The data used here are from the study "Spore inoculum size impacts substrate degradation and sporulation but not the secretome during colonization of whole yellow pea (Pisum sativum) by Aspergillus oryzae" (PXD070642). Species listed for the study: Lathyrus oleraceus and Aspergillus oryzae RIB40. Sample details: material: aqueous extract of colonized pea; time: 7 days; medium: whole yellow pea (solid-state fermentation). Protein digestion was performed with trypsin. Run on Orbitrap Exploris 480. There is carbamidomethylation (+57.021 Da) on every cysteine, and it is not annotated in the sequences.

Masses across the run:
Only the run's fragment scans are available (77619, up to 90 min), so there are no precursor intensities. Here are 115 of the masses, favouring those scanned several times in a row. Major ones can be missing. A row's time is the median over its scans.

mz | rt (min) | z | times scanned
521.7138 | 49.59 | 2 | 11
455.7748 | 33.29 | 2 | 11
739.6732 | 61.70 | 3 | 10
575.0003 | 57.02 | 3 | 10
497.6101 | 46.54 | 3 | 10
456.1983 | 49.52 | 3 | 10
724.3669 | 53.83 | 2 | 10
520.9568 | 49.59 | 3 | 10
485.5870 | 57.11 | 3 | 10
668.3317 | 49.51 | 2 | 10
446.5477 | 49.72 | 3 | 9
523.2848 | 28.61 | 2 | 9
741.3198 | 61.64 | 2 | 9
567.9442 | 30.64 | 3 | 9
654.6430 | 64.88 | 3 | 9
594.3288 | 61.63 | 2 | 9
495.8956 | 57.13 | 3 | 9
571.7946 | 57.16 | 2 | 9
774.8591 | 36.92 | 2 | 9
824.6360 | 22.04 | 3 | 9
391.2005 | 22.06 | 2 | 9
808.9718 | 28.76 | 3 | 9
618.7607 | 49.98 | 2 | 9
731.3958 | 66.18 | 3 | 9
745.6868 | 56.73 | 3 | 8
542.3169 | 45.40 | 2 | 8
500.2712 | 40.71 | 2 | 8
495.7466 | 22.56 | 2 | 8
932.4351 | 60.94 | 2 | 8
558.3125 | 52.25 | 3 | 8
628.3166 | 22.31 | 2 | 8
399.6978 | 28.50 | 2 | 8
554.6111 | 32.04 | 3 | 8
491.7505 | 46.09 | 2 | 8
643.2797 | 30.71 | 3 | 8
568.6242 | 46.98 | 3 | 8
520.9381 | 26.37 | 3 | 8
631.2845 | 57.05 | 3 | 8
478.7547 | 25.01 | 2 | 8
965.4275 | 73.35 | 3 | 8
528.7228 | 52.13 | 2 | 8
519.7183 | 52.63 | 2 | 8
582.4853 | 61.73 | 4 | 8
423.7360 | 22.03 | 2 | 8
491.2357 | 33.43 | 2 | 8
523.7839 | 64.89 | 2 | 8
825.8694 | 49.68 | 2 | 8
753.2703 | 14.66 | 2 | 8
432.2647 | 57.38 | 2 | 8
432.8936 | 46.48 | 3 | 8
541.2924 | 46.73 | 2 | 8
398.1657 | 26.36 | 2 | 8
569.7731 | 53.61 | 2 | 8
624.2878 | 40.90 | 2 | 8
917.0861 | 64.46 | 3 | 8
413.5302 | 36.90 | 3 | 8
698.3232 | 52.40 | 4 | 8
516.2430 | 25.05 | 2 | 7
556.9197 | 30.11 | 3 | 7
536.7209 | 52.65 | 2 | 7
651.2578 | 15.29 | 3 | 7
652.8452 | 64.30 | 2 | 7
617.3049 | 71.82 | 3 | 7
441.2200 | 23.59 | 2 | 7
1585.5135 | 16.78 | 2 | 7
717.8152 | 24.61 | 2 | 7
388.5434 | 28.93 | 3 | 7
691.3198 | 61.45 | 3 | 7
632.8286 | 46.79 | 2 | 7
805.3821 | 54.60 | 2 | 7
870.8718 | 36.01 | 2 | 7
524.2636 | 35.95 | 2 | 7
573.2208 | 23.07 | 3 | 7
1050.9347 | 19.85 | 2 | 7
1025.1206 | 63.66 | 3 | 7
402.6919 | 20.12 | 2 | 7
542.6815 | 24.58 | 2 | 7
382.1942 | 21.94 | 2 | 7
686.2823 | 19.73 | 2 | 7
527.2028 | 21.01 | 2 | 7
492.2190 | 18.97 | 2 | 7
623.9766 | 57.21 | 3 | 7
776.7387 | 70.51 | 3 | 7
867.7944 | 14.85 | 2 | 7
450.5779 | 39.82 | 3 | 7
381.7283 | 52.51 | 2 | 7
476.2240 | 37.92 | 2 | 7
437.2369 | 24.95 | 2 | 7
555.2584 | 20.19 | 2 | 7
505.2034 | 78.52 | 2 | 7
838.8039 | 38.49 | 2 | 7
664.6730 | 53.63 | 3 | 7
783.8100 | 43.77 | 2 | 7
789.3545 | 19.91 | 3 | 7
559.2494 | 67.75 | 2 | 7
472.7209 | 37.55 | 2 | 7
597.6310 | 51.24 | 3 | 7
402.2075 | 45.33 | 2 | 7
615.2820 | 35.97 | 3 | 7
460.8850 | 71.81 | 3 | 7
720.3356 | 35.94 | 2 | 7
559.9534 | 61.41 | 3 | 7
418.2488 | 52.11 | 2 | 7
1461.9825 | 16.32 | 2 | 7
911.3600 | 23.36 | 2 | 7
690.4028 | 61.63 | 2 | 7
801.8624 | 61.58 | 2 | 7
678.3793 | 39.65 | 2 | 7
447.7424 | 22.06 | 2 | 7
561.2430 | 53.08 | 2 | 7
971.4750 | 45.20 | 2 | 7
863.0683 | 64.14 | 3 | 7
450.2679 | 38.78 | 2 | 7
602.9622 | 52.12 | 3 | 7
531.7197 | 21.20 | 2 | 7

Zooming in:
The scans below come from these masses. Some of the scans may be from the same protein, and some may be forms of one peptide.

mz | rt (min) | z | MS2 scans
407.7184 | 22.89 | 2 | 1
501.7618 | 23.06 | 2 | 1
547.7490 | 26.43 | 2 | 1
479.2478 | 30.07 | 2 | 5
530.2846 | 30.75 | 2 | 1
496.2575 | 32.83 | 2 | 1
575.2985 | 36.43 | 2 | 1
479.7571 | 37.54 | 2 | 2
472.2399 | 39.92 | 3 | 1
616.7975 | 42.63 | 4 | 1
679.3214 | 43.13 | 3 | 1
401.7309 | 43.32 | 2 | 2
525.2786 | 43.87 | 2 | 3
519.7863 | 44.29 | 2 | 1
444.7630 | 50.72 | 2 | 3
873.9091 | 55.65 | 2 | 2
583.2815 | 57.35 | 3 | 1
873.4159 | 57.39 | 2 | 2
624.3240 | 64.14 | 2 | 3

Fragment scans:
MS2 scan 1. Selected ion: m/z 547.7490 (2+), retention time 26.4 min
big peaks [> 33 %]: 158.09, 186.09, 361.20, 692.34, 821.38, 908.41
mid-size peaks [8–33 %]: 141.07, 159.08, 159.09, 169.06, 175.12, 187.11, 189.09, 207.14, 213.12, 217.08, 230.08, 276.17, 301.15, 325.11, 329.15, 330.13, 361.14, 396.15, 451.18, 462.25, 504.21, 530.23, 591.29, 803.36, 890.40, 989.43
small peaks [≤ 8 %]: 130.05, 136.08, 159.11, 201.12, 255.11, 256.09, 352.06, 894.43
Likeliest peptide: NASETEWTR as its M+1 isotope, secure, 99%
Fragment ions:
| m/z | ion |
|---|---|
| 175.12 | y1 |
| 276.17 | y2 |
| 462.25 | y3 |
| 591.29 | y4 |
| 692.34 | y5 |
| 821.38 | y6 |
| 908.41 | y7 |
| 186.09 | b2 |
| 803.36 | y6-H2O |
| 890.40 | y7-H2O |
| 169.06 | b2-NH3 |
| 255.11 | b3-H2O |
| 256.09 | b3-NH3 |
| 158.09 | a2 |
| 141.07 | internal AS-H2O |
| 159.08 | internal AS |
| 189.09 | internal SE-CO |
| 217.08 | internal SE |
| 159.09 | imm(W) |

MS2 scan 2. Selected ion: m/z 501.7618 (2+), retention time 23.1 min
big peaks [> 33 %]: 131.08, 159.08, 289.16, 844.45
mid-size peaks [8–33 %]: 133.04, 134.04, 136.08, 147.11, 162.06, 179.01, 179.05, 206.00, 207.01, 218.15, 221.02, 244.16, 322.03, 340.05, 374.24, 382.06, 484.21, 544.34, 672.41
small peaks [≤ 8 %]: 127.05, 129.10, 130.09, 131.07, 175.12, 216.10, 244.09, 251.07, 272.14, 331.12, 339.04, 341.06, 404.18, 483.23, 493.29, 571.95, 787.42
Likeliest peptide: SAGDGAGIGVAK, secure, 99%
Fragment ions:
| m/z | ion |
|---|---|
| 147.11 | y1 |
| 218.15 | y2 |
| 374.24 | y4 |
| 544.34 | y6 |
| 672.41 | y8 |
| 787.42 | y9 |
| 844.45 | y10 |
| 159.08 | b2 |
| 216.10 | b3 |
| 331.12 | b4 |
| 129.10 | y1-H2O |
| 130.09 | y1-NH3 |
| 131.08 | a2 |
| 244.09 | internal AGD |

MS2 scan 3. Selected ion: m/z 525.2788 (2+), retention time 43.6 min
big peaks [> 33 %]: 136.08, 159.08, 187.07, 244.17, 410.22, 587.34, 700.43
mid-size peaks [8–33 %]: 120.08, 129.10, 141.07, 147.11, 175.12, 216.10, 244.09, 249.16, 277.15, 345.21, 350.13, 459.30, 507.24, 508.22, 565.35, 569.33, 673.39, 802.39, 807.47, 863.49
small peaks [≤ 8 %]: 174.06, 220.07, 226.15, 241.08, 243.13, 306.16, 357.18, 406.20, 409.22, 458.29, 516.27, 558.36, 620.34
Likeliest peptide: GEYLEITPK, secure, 99%
Fragment ions:
| m/z | ion |
|---|---|
| 147.11 | y1 |
| 244.17 | y2 |
| 345.21 | y3 |
| 458.29 | y4 |
| 587.34 | y5 |
| 700.43 | y6 |
| 863.49 | y7 |
| 187.07 | b2 |
| 350.13 | b3 |
| 129.10 | y1-H2O |
| 226.15 | y2-H2O |
| 569.33 | y5-H2O |
| 159.08 | a2 |
| 243.13 | internal LE |
| 249.16 | internal YL-CO |
| 277.15 | internal YL |
| 406.20 | internal EYL |
| 136.08 | imm(Y) |

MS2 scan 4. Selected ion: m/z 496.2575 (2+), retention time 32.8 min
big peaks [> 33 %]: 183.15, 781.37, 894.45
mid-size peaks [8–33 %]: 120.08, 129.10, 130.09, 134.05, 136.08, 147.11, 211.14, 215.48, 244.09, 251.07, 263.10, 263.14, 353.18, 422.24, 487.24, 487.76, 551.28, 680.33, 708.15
Likeliest peptide: PLTEEQFK, secure, 99%
Fragment ions:
| m/z | ion |
|---|---|
| 147.11 | y1 |
| 422.24 | y3 |
| 551.28 | y4 |
| 680.33 | y5 |
| 781.37 | y6 |
| 894.45 | y7 |
| 211.14 | b2 |
| 129.10 | y1-H2O |
| 130.09 | y1-NH3 |
| 183.15 | a2 |
| 487.24 | prec-H2O++ |
| 120.08 | imm(F) |

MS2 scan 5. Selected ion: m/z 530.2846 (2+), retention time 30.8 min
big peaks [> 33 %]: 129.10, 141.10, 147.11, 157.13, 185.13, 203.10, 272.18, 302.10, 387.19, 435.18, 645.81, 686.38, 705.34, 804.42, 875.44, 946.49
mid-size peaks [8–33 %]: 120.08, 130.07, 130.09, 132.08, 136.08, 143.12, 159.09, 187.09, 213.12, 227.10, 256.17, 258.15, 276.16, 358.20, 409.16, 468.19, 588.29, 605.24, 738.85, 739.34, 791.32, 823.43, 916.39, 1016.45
Likeliest peptide: IAAVDESGGLK, probable, 85%
Fragment ions:
| m/z | ion |
|---|---|
| 147.11 | y1 |
| 705.34 | y7 |
| 804.42 | y8 |
| 875.44 | y9 |
| 946.49 | y10 |
| 185.13 | b2 |
| 256.17 | b3 |
| 129.10 | y1-H2O |
| 130.09 | y1-NH3 |
| 157.13 | a2 |

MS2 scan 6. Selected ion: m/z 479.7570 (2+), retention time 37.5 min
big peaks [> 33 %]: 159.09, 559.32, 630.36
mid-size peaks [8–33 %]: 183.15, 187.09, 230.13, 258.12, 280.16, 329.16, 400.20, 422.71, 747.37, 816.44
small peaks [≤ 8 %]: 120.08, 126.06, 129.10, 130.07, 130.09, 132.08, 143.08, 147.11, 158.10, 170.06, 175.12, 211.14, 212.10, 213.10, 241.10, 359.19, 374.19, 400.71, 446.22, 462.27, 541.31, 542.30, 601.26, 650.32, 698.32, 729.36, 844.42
Likeliest peptide: AAWAPSVTR, secure, 99%
Fragment ions:
| m/z | ion |
|---|---|
| 175.12 | y1 |
| 462.27 | y4 |
| 559.32 | y5 |
| 280.16 | y5++ |
| 630.36 | y6 |
| 816.44 | y7 |
| 143.08 | b2 |
| 329.16 | b3 |
| 400.20 | b4 |
| 541.31 | y5-H2O |
| 542.30 | y5-NH3 |
| 230.13 | internal AW-CO |
| 258.12 | internal AW |
| 159.09 | imm(W) |
Likely interfering peptide: LPPGFSPDK, 2+, precursor 479.25. Ions: y1 147.11, b2 211.14, y3 359.19, y4 446.22, y6 650.32, y7 747.37, y8 844.42

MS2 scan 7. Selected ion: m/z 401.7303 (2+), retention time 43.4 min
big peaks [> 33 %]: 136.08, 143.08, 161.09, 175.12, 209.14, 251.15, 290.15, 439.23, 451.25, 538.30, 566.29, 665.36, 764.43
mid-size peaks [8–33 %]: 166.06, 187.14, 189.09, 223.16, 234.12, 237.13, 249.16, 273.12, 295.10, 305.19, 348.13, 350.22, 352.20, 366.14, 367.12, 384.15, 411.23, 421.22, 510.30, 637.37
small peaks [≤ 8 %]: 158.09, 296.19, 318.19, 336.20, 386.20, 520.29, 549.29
Likeliest peptide: no peptide assigned
A peptide near this m/z would explain some peaks: STIHVVYLDR, 3+, precursor 401.55. Ions: y1 175.12, b2 189.09, y2 290.15, b4 439.23, b5 538.30, y4 566.29, b6 637.37, y5 665.36, y6 764.43

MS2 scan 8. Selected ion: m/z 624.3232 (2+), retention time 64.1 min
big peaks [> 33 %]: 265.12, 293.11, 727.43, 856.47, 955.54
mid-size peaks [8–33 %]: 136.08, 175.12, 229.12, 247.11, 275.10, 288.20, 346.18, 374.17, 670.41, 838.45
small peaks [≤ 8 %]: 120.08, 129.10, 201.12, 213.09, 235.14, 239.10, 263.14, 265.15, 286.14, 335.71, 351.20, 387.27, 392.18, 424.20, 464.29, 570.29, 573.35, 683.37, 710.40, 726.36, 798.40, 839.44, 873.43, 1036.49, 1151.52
Likeliest peptide: EYVEGPWVLR, secure, 99%
Fragment ions:
| m/z | ion |
|---|---|
| 175.12 | y1 |
| 288.20 | y2 |
| 387.27 | y3 |
| 573.35 | y4 |
| 670.41 | y5 |
| 335.71 | y5++ |
| 727.43 | y6 |
| 856.47 | y7 |
| 955.54 | y8 |
| 293.11 | b2 |
| 392.18 | b3 |
| 710.40 | y6-NH3 |
| 838.45 | y7-H2O |
| 839.44 | y7-NH3 |
| 275.10 | b2-H2O |
| 374.17 | b3-H2O |
| 265.12 | a2 |
| 201.12 | internal VE-CO |
| 229.12 | internal VE |
| 235.14 | internal YV-CO |
| 263.14 | internal YV |
| 286.14 | internal VEG |
| 136.08 | imm(Y) |
Likely interfering peptide: KGDAPTIDTSNYFLFGK, 3+, precursor 625.31. Ions: y3 351.20, b6 570.29, b7 683.37, b8 798.40

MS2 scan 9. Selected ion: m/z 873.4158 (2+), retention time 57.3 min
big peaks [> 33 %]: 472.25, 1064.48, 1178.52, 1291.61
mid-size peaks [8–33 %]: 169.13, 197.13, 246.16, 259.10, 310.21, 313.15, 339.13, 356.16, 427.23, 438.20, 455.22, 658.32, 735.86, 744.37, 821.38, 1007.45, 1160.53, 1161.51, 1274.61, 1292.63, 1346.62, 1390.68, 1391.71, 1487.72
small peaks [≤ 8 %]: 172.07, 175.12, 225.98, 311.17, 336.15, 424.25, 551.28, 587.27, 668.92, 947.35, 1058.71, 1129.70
Likeliest peptide: SGNPVINGWYADPEAR, secure, 99%
Fragment ions:
| m/z | ion |
|---|---|
| 175.12 | y1 |
| 246.16 | y2 |
| 472.25 | y4 |
| 587.27 | y5 |
| 658.32 | y6 |
| 821.38 | y7 |
| 1007.45 | y8 |
| 1064.48 | y9 |
| 1178.52 | y10 |
| 1291.61 | y11 |
| 1390.68 | y12 |
| 1487.72 | y13 |
| 744.37 | y13++ |
| 259.10 | b3 |
| 356.16 | b4 |
| 455.22 | b5 |
| 1160.53 | y10-H2O |
| 1161.51 | y10-NH3 |
| 735.86 | y13-NH3++ |
| 339.13 | b4-NH3 |
| 438.20 | b5-NH3 |
| 551.28 | b6-NH3 |
| 427.23 | a5 |
| 169.13 | internal PV-CO |
| 172.07 | internal GN |
| 197.13 | internal PV |
| 310.21 | internal PVI |
| 311.17 | internal NPV |

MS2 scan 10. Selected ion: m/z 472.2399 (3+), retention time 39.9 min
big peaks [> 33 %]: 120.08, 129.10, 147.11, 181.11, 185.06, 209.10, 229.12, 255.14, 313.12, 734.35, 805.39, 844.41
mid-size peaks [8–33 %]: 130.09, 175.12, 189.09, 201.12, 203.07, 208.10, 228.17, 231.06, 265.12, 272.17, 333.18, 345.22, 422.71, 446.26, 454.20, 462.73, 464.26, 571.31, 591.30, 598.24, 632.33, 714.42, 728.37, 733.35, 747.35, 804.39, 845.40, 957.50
Likeliest peptide: DDVKLPDGELGEK, secure, 99%
Fragment ions:
| m/z | ion |
|---|---|
| 147.11 | y1 |
| 333.18 | y3 |
| 446.26 | y4 |
| 632.33 | y6 |
| 747.35 | y7 |
| 844.41 | y8 |
| 422.71 | y8++ |
| 957.50 | y9 |
| 231.06 | b2 |
| 571.31 | b5 |
| 129.10 | y1-H2O |
| 130.09 | y1-NH3 |
| 203.07 | a2 |

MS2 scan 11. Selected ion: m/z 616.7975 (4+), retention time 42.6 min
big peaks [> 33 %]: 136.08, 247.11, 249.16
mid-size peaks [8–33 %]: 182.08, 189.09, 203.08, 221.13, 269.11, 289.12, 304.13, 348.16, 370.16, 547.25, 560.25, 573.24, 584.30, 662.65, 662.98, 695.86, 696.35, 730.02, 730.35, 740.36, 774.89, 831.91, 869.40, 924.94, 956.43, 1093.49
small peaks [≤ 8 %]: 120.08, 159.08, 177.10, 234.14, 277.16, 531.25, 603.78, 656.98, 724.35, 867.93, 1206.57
Likeliest peptide: YITTHDANGTAIIHSETESTFR, secure, 99%
Fragment ions:
| m/z | ion |
|---|---|
| 740.36 | y6 |
| 869.40 | y7 |
| 956.43 | y8 |
| 1093.49 | y9 |
| 547.25 | y9++ |
| 1206.57 | y10 |
| 695.86 | y12++ |
| 774.89 | y14++ |
| 831.91 | y15++ |
| 924.94 | y17++ |
| 662.65 | y18+++ |
| 730.02 | y20+++ |
| 277.16 | b2 |
| 249.16 | a2 |
| 159.08 | internal GT |
| 189.09 | internal ST |
| 120.08 | imm(F) |
| 136.08 | imm(Y) |
| 662.98 | y18+++ isotope |
| 730.35 | y20+++ isotope |

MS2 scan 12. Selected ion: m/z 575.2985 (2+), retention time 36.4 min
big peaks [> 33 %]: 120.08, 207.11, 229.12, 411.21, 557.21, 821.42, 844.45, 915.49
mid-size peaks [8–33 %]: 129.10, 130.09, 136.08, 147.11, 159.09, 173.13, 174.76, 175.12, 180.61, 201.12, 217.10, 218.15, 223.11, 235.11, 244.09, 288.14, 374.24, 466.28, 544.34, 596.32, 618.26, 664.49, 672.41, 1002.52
Against scan 2, the neutral mass is about 147.07 Da heavier. The peaks in common include that scan's y1, y2, y4, y6, y8 and y10.
Likeliest peptide: FSAGDGAGIGVAK, secure, 99%
Fragment ions:
| m/z | ion |
|---|---|
| 147.11 | y1 |
| 218.15 | y2 |
| 374.24 | y4 |
| 544.34 | y6 |
| 672.41 | y8 |
| 844.45 | y10 |
| 915.49 | y11 |
| 1002.52 | y12 |
| 235.11 | b2 |
| 129.10 | y1-H2O |
| 130.09 | y1-NH3 |
| 201.12 | y2-NH3 |
| 217.10 | b2-H2O |
| 288.14 | b3-H2O |
| 207.11 | a2 |
| 244.09 | internal AGD |
| 120.08 | imm(F) |

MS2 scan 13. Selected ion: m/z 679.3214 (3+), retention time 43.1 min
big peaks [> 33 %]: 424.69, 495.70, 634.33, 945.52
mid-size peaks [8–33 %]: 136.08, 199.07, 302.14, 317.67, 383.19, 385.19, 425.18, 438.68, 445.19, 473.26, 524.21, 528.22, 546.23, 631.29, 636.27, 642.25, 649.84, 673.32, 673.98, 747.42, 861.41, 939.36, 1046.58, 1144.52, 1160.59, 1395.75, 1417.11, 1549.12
Likeliest peptide: (ac)-SSSSHNPHNTPTLPNFTR, probable, 90%
Fragment ions:
| m/z | ion |
|---|---|
| 634.33 | y5 |
| 317.67 | y5++ |
| 747.42 | y6 |
| 945.52 | y8 |
| 473.26 | y8++ |
| 1046.58 | y9 |
| 1160.59 | y10 |
| 642.25 | b6 |
| 438.68 | b8++ |
| 495.70 | b9++ |
| 546.23 | b10++ |
| 199.07 | b2-H2O |
| 636.27 | b12-H2O++ |
| 673.32 | prec-H2O+++ |

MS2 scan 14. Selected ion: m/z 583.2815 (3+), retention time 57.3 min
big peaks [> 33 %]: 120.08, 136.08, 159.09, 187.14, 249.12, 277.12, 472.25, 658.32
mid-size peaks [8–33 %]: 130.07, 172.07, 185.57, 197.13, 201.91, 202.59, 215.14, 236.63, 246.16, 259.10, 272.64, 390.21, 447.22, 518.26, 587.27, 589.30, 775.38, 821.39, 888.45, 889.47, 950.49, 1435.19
Likeliest peptide: SGNPVINGWYADPEAR as its M+2 isotope, probable, 85%
Fragment ions:
| m/z | ion |
|---|---|
| 246.16 | y2 |
| 472.25 | y4 |
| 236.63 | y4++ |
| 587.27 | y5 |
| 658.32 | y6 |
| 821.39 | y7 |
| 259.10 | b3 |
| 172.07 | internal GN |
| 197.13 | internal PV |
| 136.08 | imm(Y) |
| 159.09 | imm(W) |

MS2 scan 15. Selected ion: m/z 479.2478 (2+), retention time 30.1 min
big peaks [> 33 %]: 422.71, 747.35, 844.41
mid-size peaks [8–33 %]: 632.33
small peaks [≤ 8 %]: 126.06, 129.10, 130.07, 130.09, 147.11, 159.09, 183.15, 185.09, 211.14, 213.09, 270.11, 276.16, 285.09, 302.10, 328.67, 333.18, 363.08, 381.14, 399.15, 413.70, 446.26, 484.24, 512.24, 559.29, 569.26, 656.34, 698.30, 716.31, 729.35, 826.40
Compared with scan 10, the neutral mass is about 457.22 Da lighter. The peaks in common include that scan's y1, y3, y4, y6, y7, y8 and y8++.
Likeliest peptide: LPDGELGEK, secure, 99%
Fragment ions:
| m/z | ion |
|---|---|
| 147.11 | y1 |
| 276.16 | y2 |
| 333.18 | y3 |
| 446.26 | y4 |
| 632.33 | y6 |
| 747.35 | y7 |
| 844.41 | y8 |
| 422.71 | y8++ |
| 211.14 | b2 |
| 512.24 | b5 |
| 129.10 | y1-H2O |
| 130.09 | y1-NH3 |
| 729.35 | y7-H2O |
| 826.40 | y8-H2O |
| 413.70 | y8-H2O++ |
| 183.15 | a2 |
| 185.09 | internal PD-CO |
| 213.09 | internal PD |
| 270.11 | internal PDG |
| 399.15 | internal PDGE |
| 569.26 | internal PDGELG |

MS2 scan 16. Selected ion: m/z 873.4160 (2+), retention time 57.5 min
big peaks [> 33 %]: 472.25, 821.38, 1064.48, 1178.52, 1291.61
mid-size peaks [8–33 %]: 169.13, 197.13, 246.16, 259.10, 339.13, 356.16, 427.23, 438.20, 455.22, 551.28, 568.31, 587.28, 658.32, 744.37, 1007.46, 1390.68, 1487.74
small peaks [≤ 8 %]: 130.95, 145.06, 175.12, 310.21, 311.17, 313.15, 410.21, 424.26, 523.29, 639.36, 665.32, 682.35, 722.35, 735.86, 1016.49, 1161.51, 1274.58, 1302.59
The same precursor as scan 9 and at about the same time. Shared peaks include that scan's y7, y8, y9, y10, y11, y12, y13 and y13++.
Likeliest peptide: SGNPVINGWYADPEAR, secure, 99%
Fragment ions:
| m/z | ion |
|---|---|
| 175.12 | y1 |
| 246.16 | y2 |
| 472.25 | y4 |
| 587.28 | y5 |
| 658.32 | y6 |
| 821.38 | y7 |
| 1007.46 | y8 |
| 1064.48 | y9 |
| 1178.52 | y10 |
| 1291.61 | y11 |
| 1390.68 | y12 |
| 1487.74 | y13 |
| 744.37 | y13++ |
| 145.06 | b2 |
| 259.10 | b3 |
| 356.16 | b4 |
| 455.22 | b5 |
| 568.31 | b6 |
| 682.35 | b7 |
| 1274.58 | b12 |
| 1161.51 | y10-NH3 |
| 735.86 | y13-NH3++ |
| 339.13 | b4-NH3 |
| 438.20 | b5-NH3 |
| 551.28 | b6-NH3 |
| 722.35 | b8-NH3 |
| 427.23 | a5 |
| 169.13 | internal PV-CO |
| 197.13 | internal PV |
| 310.21 | internal PVI |
| 311.17 | internal NPV |
| 424.26 | internal NPVI |

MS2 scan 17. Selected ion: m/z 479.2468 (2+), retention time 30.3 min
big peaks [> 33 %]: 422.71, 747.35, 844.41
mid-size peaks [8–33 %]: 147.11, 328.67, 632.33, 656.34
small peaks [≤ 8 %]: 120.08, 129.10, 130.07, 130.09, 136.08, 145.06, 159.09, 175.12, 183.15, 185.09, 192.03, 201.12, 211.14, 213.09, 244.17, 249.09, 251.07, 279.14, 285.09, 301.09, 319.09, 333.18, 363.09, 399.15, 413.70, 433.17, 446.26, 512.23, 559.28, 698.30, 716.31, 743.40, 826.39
Same precursor as scan 15 and at about the same time. Recurring here: that scan's b5, y1, y3, y4, y6, y7, y8 and y8++.
Likeliest peptide: LPDGELGEK, secure, 99%
Fragment ions:
| m/z | ion |
|---|---|
| 147.11 | y1 |
| 333.18 | y3 |
| 446.26 | y4 |
| 632.33 | y6 |
| 747.35 | y7 |
| 844.41 | y8 |
| 422.71 | y8++ |
| 211.14 | b2 |
| 512.23 | b5 |
| 129.10 | y1-H2O |
| 130.09 | y1-NH3 |
| 826.39 | y8-H2O |
| 413.70 | y8-H2O++ |
| 183.15 | a2 |
| 185.09 | internal PD-CO |
| 213.09 | internal PD |
| 399.15 | internal PDGE |

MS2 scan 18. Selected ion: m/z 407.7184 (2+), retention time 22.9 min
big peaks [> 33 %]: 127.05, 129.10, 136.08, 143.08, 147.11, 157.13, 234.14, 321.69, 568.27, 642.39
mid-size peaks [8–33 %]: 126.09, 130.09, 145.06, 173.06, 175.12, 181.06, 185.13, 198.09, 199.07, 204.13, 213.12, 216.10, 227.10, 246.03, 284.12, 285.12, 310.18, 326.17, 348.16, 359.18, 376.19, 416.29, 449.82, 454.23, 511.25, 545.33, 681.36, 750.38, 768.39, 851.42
Likeliest peptide: GDPEVIGK, secure, 98%
Fragment ions:
| m/z | ion |
|---|---|
| 147.11 | y1 |
| 204.13 | y2 |
| 416.29 | y4 |
| 545.33 | y5 |
| 642.39 | y6 |
| 321.69 | y6++ |
| 173.06 | b2 |
| 129.10 | y1-H2O |
| 130.09 | y1-NH3 |
| 145.06 | a2 |
| 326.17 | internal PEV |

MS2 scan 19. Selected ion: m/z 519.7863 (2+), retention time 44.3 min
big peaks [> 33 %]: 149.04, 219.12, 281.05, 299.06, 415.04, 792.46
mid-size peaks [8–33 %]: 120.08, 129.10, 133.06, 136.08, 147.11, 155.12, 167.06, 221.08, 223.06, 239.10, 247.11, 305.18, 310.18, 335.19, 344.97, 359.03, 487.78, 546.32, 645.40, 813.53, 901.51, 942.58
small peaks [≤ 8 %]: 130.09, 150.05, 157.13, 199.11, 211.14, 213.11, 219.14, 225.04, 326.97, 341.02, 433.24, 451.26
Likeliest peptide: M(ox)VFVLQGTK, secure, 99%
Fragment ions:
| m/z | ion |
|---|---|
| 147.11 | y1 |
| 305.18 | y3 |
| 433.24 | y4 |
| 546.32 | y5 |
| 645.40 | y6 |
| 792.46 | y7 |
| 247.11 | b2 |
| 129.10 | y1-H2O |
| 130.09 | y1-NH3 |
| 219.12 | a2 |
| 120.08 | imm(F) |

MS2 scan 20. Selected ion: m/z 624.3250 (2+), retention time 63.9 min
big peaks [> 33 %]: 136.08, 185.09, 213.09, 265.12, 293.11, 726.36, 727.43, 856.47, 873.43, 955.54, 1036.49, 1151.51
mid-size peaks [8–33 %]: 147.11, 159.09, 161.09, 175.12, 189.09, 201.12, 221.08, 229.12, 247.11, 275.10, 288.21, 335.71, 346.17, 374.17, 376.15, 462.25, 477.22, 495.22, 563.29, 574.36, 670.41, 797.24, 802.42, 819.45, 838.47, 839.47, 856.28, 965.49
The same precursor as scan 8 and at about the same time. The peaks in common include that scan's b2, y1, y2, y5, y5++, y6, y7 and y8.
Likeliest peptide: EYVEGPWVLR, secure, 99%
Fragment ions:
| m/z | ion |
|---|---|
| 175.12 | y1 |
| 288.21 | y2 |
| 670.41 | y5 |
| 335.71 | y5++ |
| 727.43 | y6 |
| 856.47 | y7 |
| 955.54 | y8 |
| 293.11 | b2 |
| 838.47 | y7-H2O |
| 275.10 | b2-H2O |
| 374.17 | b3-H2O |
| 265.12 | a2 |
| 201.12 | internal VE-CO |
| 229.12 | internal VE |
| 136.08 | imm(Y) |
| 159.09 | imm(W) |

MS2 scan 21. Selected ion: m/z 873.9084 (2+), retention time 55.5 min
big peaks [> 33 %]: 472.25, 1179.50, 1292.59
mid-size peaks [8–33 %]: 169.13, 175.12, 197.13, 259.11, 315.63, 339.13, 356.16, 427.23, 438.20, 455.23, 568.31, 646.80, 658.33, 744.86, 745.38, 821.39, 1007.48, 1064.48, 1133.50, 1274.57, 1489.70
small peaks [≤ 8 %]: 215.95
Compared with scan 16, the neutral mass is about 0.98 Da heavier. Shared peaks include that scan's b5, b6, y1, y4, y6, y7, y8 and y9. Moved by the same mass, divided by the ion's charge: that scan's y10 to 1179.50, y11 to 1292.59, y13++ to 744.86.
Likeliest peptide: SGNPVIN(deam)GWYADPEAR, secure, 99%
Fragment ions:
| m/z | ion |
|---|---|
| 175.12 | y1 |
| 472.25 | y4 |
| 658.33 | y6 |
| 821.39 | y7 |
| 1007.48 | y8 |
| 1064.48 | y9 |
| 1179.50 | y10 |
| 1292.59 | y11 |
| 646.80 | y11++ |
| 744.86 | y13++ |
| 259.11 | b3 |
| 356.16 | b4 |
| 455.23 | b5 |
| 568.31 | b6 |
| 1274.57 | y11-H2O |
| 339.13 | b4-NH3 |
| 438.20 | b5-NH3 |
| 427.23 | a5 |
| 169.13 | internal PV-CO |
| 197.13 | internal PV |

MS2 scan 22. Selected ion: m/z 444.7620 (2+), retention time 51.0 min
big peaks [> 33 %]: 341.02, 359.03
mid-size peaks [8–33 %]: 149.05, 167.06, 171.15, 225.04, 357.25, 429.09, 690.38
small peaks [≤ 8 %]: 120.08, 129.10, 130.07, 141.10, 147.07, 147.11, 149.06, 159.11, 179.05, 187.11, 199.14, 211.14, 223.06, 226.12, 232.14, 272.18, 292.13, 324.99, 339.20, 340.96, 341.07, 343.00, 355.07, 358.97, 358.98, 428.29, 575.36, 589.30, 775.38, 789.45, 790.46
Likeliest peptide: VVDFAPLK, secure, 99%
Fragment ions:
| m/z | ion |
|---|---|
| 147.11 | y1 |
| 357.25 | y3 |
| 428.29 | y4 |
| 575.36 | y5 |
| 690.38 | y6 |
| 789.45 | y7 |
| 199.14 | b2 |
| 129.10 | y1-H2O |
| 171.15 | a2 |
| 120.08 | imm(F) |

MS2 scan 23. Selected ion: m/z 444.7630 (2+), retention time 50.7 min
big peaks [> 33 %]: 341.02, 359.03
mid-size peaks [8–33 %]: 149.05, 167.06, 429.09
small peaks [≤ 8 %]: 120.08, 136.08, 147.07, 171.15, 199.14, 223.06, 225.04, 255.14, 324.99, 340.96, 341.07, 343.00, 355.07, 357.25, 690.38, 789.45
Same precursor as scan 22 and at about the same time. Recurring here: that scan's b2, y3, y6 and y7.
Likeliest peptide: VVDFAPLK, probable, 90%
Fragment ions:
| m/z | ion |
|---|---|
| 357.25 | y3 |
| 690.38 | y6 |
| 789.45 | y7 |
| 199.14 | b2 |
| 171.15 | a2 |
| 120.08 | imm(F) |

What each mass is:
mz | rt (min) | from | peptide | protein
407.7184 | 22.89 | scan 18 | GDPEVIGK | DNA, SC102 (Q2UAJ6)
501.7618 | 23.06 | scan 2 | SAGDGAGIGVAK | DNA, SC003 (Q2ULW8)
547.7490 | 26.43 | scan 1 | NASETEWTR as its M+1 isotope | DNA, SC111 (Q2U8N8)
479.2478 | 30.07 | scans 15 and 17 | LPDGELGEK | Eukaryotic translation initiation factor 5A (Q2UK63)
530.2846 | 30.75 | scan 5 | IAAVDESGGLK | DNA, SC102 (Q2UAJ6)
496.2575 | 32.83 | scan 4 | PLTEEQFK | DNA, SC102 (Q2UAJ6)
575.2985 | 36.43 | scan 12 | FSAGDGAGIGVAK | DNA, SC003 (Q2ULW8)
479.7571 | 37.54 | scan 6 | AAWAPSVTR | DNA, SC003 (Q2ULW8)
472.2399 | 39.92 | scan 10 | DDVKLPDGELGEK | Eukaryotic translation initiation factor 5A (Q2UK63)
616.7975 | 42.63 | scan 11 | YITTHDANGTAIIHSETESTFR | DNA, SC111 (Q2U8N8)
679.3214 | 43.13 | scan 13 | (ac)-SSSSHNPHNTPTLPNFTR | DNA, SC111 (Q2U8N8)
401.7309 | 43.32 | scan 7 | not assigned | -
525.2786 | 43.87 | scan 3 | GEYLEITPK | DNA, SC003 (Q2ULW8)
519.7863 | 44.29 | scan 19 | M(ox)VFVLQGTK | DNA, SC111 (Q2U8N8)
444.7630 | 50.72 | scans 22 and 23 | VVDFAPLK | DNA, SC111 (Q2U8N8)
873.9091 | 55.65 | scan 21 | SGNPVIN(deam)GWYADPEAR | DNA, SC003 (Q2ULW8)
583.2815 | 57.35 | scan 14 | SGNPVINGWYADPEAR as its M+2 isotope | DNA, SC003 (Q2ULW8)
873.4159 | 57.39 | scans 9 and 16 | SGNPVINGWYADPEAR | DNA, SC003 (Q2ULW8)
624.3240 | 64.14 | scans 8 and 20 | EYVEGPWVLR | DNA, SC003 (Q2ULW8)

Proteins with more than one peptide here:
- Scans 1, 11, 13, 19, 22 and 23: 5 peptides of DNA, SC111 (AO090701000353, Q2U8N8). These scans cover residues 2-41, 93-100 and 152-169 of its 197 residues.
- Scans 2, 3, 6, 8, 9, 12, 14, 16, 20 and 21: 6 peptides of DNA, SC003 (AO090003000239, Q2ULW8). These scans cover residues 37-52, 104-112, 123-135 and 202-220 of its 233 residues.
- Scans 4, 5 and 18: 3 peptides of DNA, SC102 (AO090102000358, Q2UAJ6). These scans cover residues 67-74, 241-248 and 320-330 of its 346 residues.
- Scans 10, 15 and 17: 2 peptides of Eukaryotic translation initiation factor 5A (AO090003000938, Q2UK63). These scans cover residues 115-127 of its 162 residues.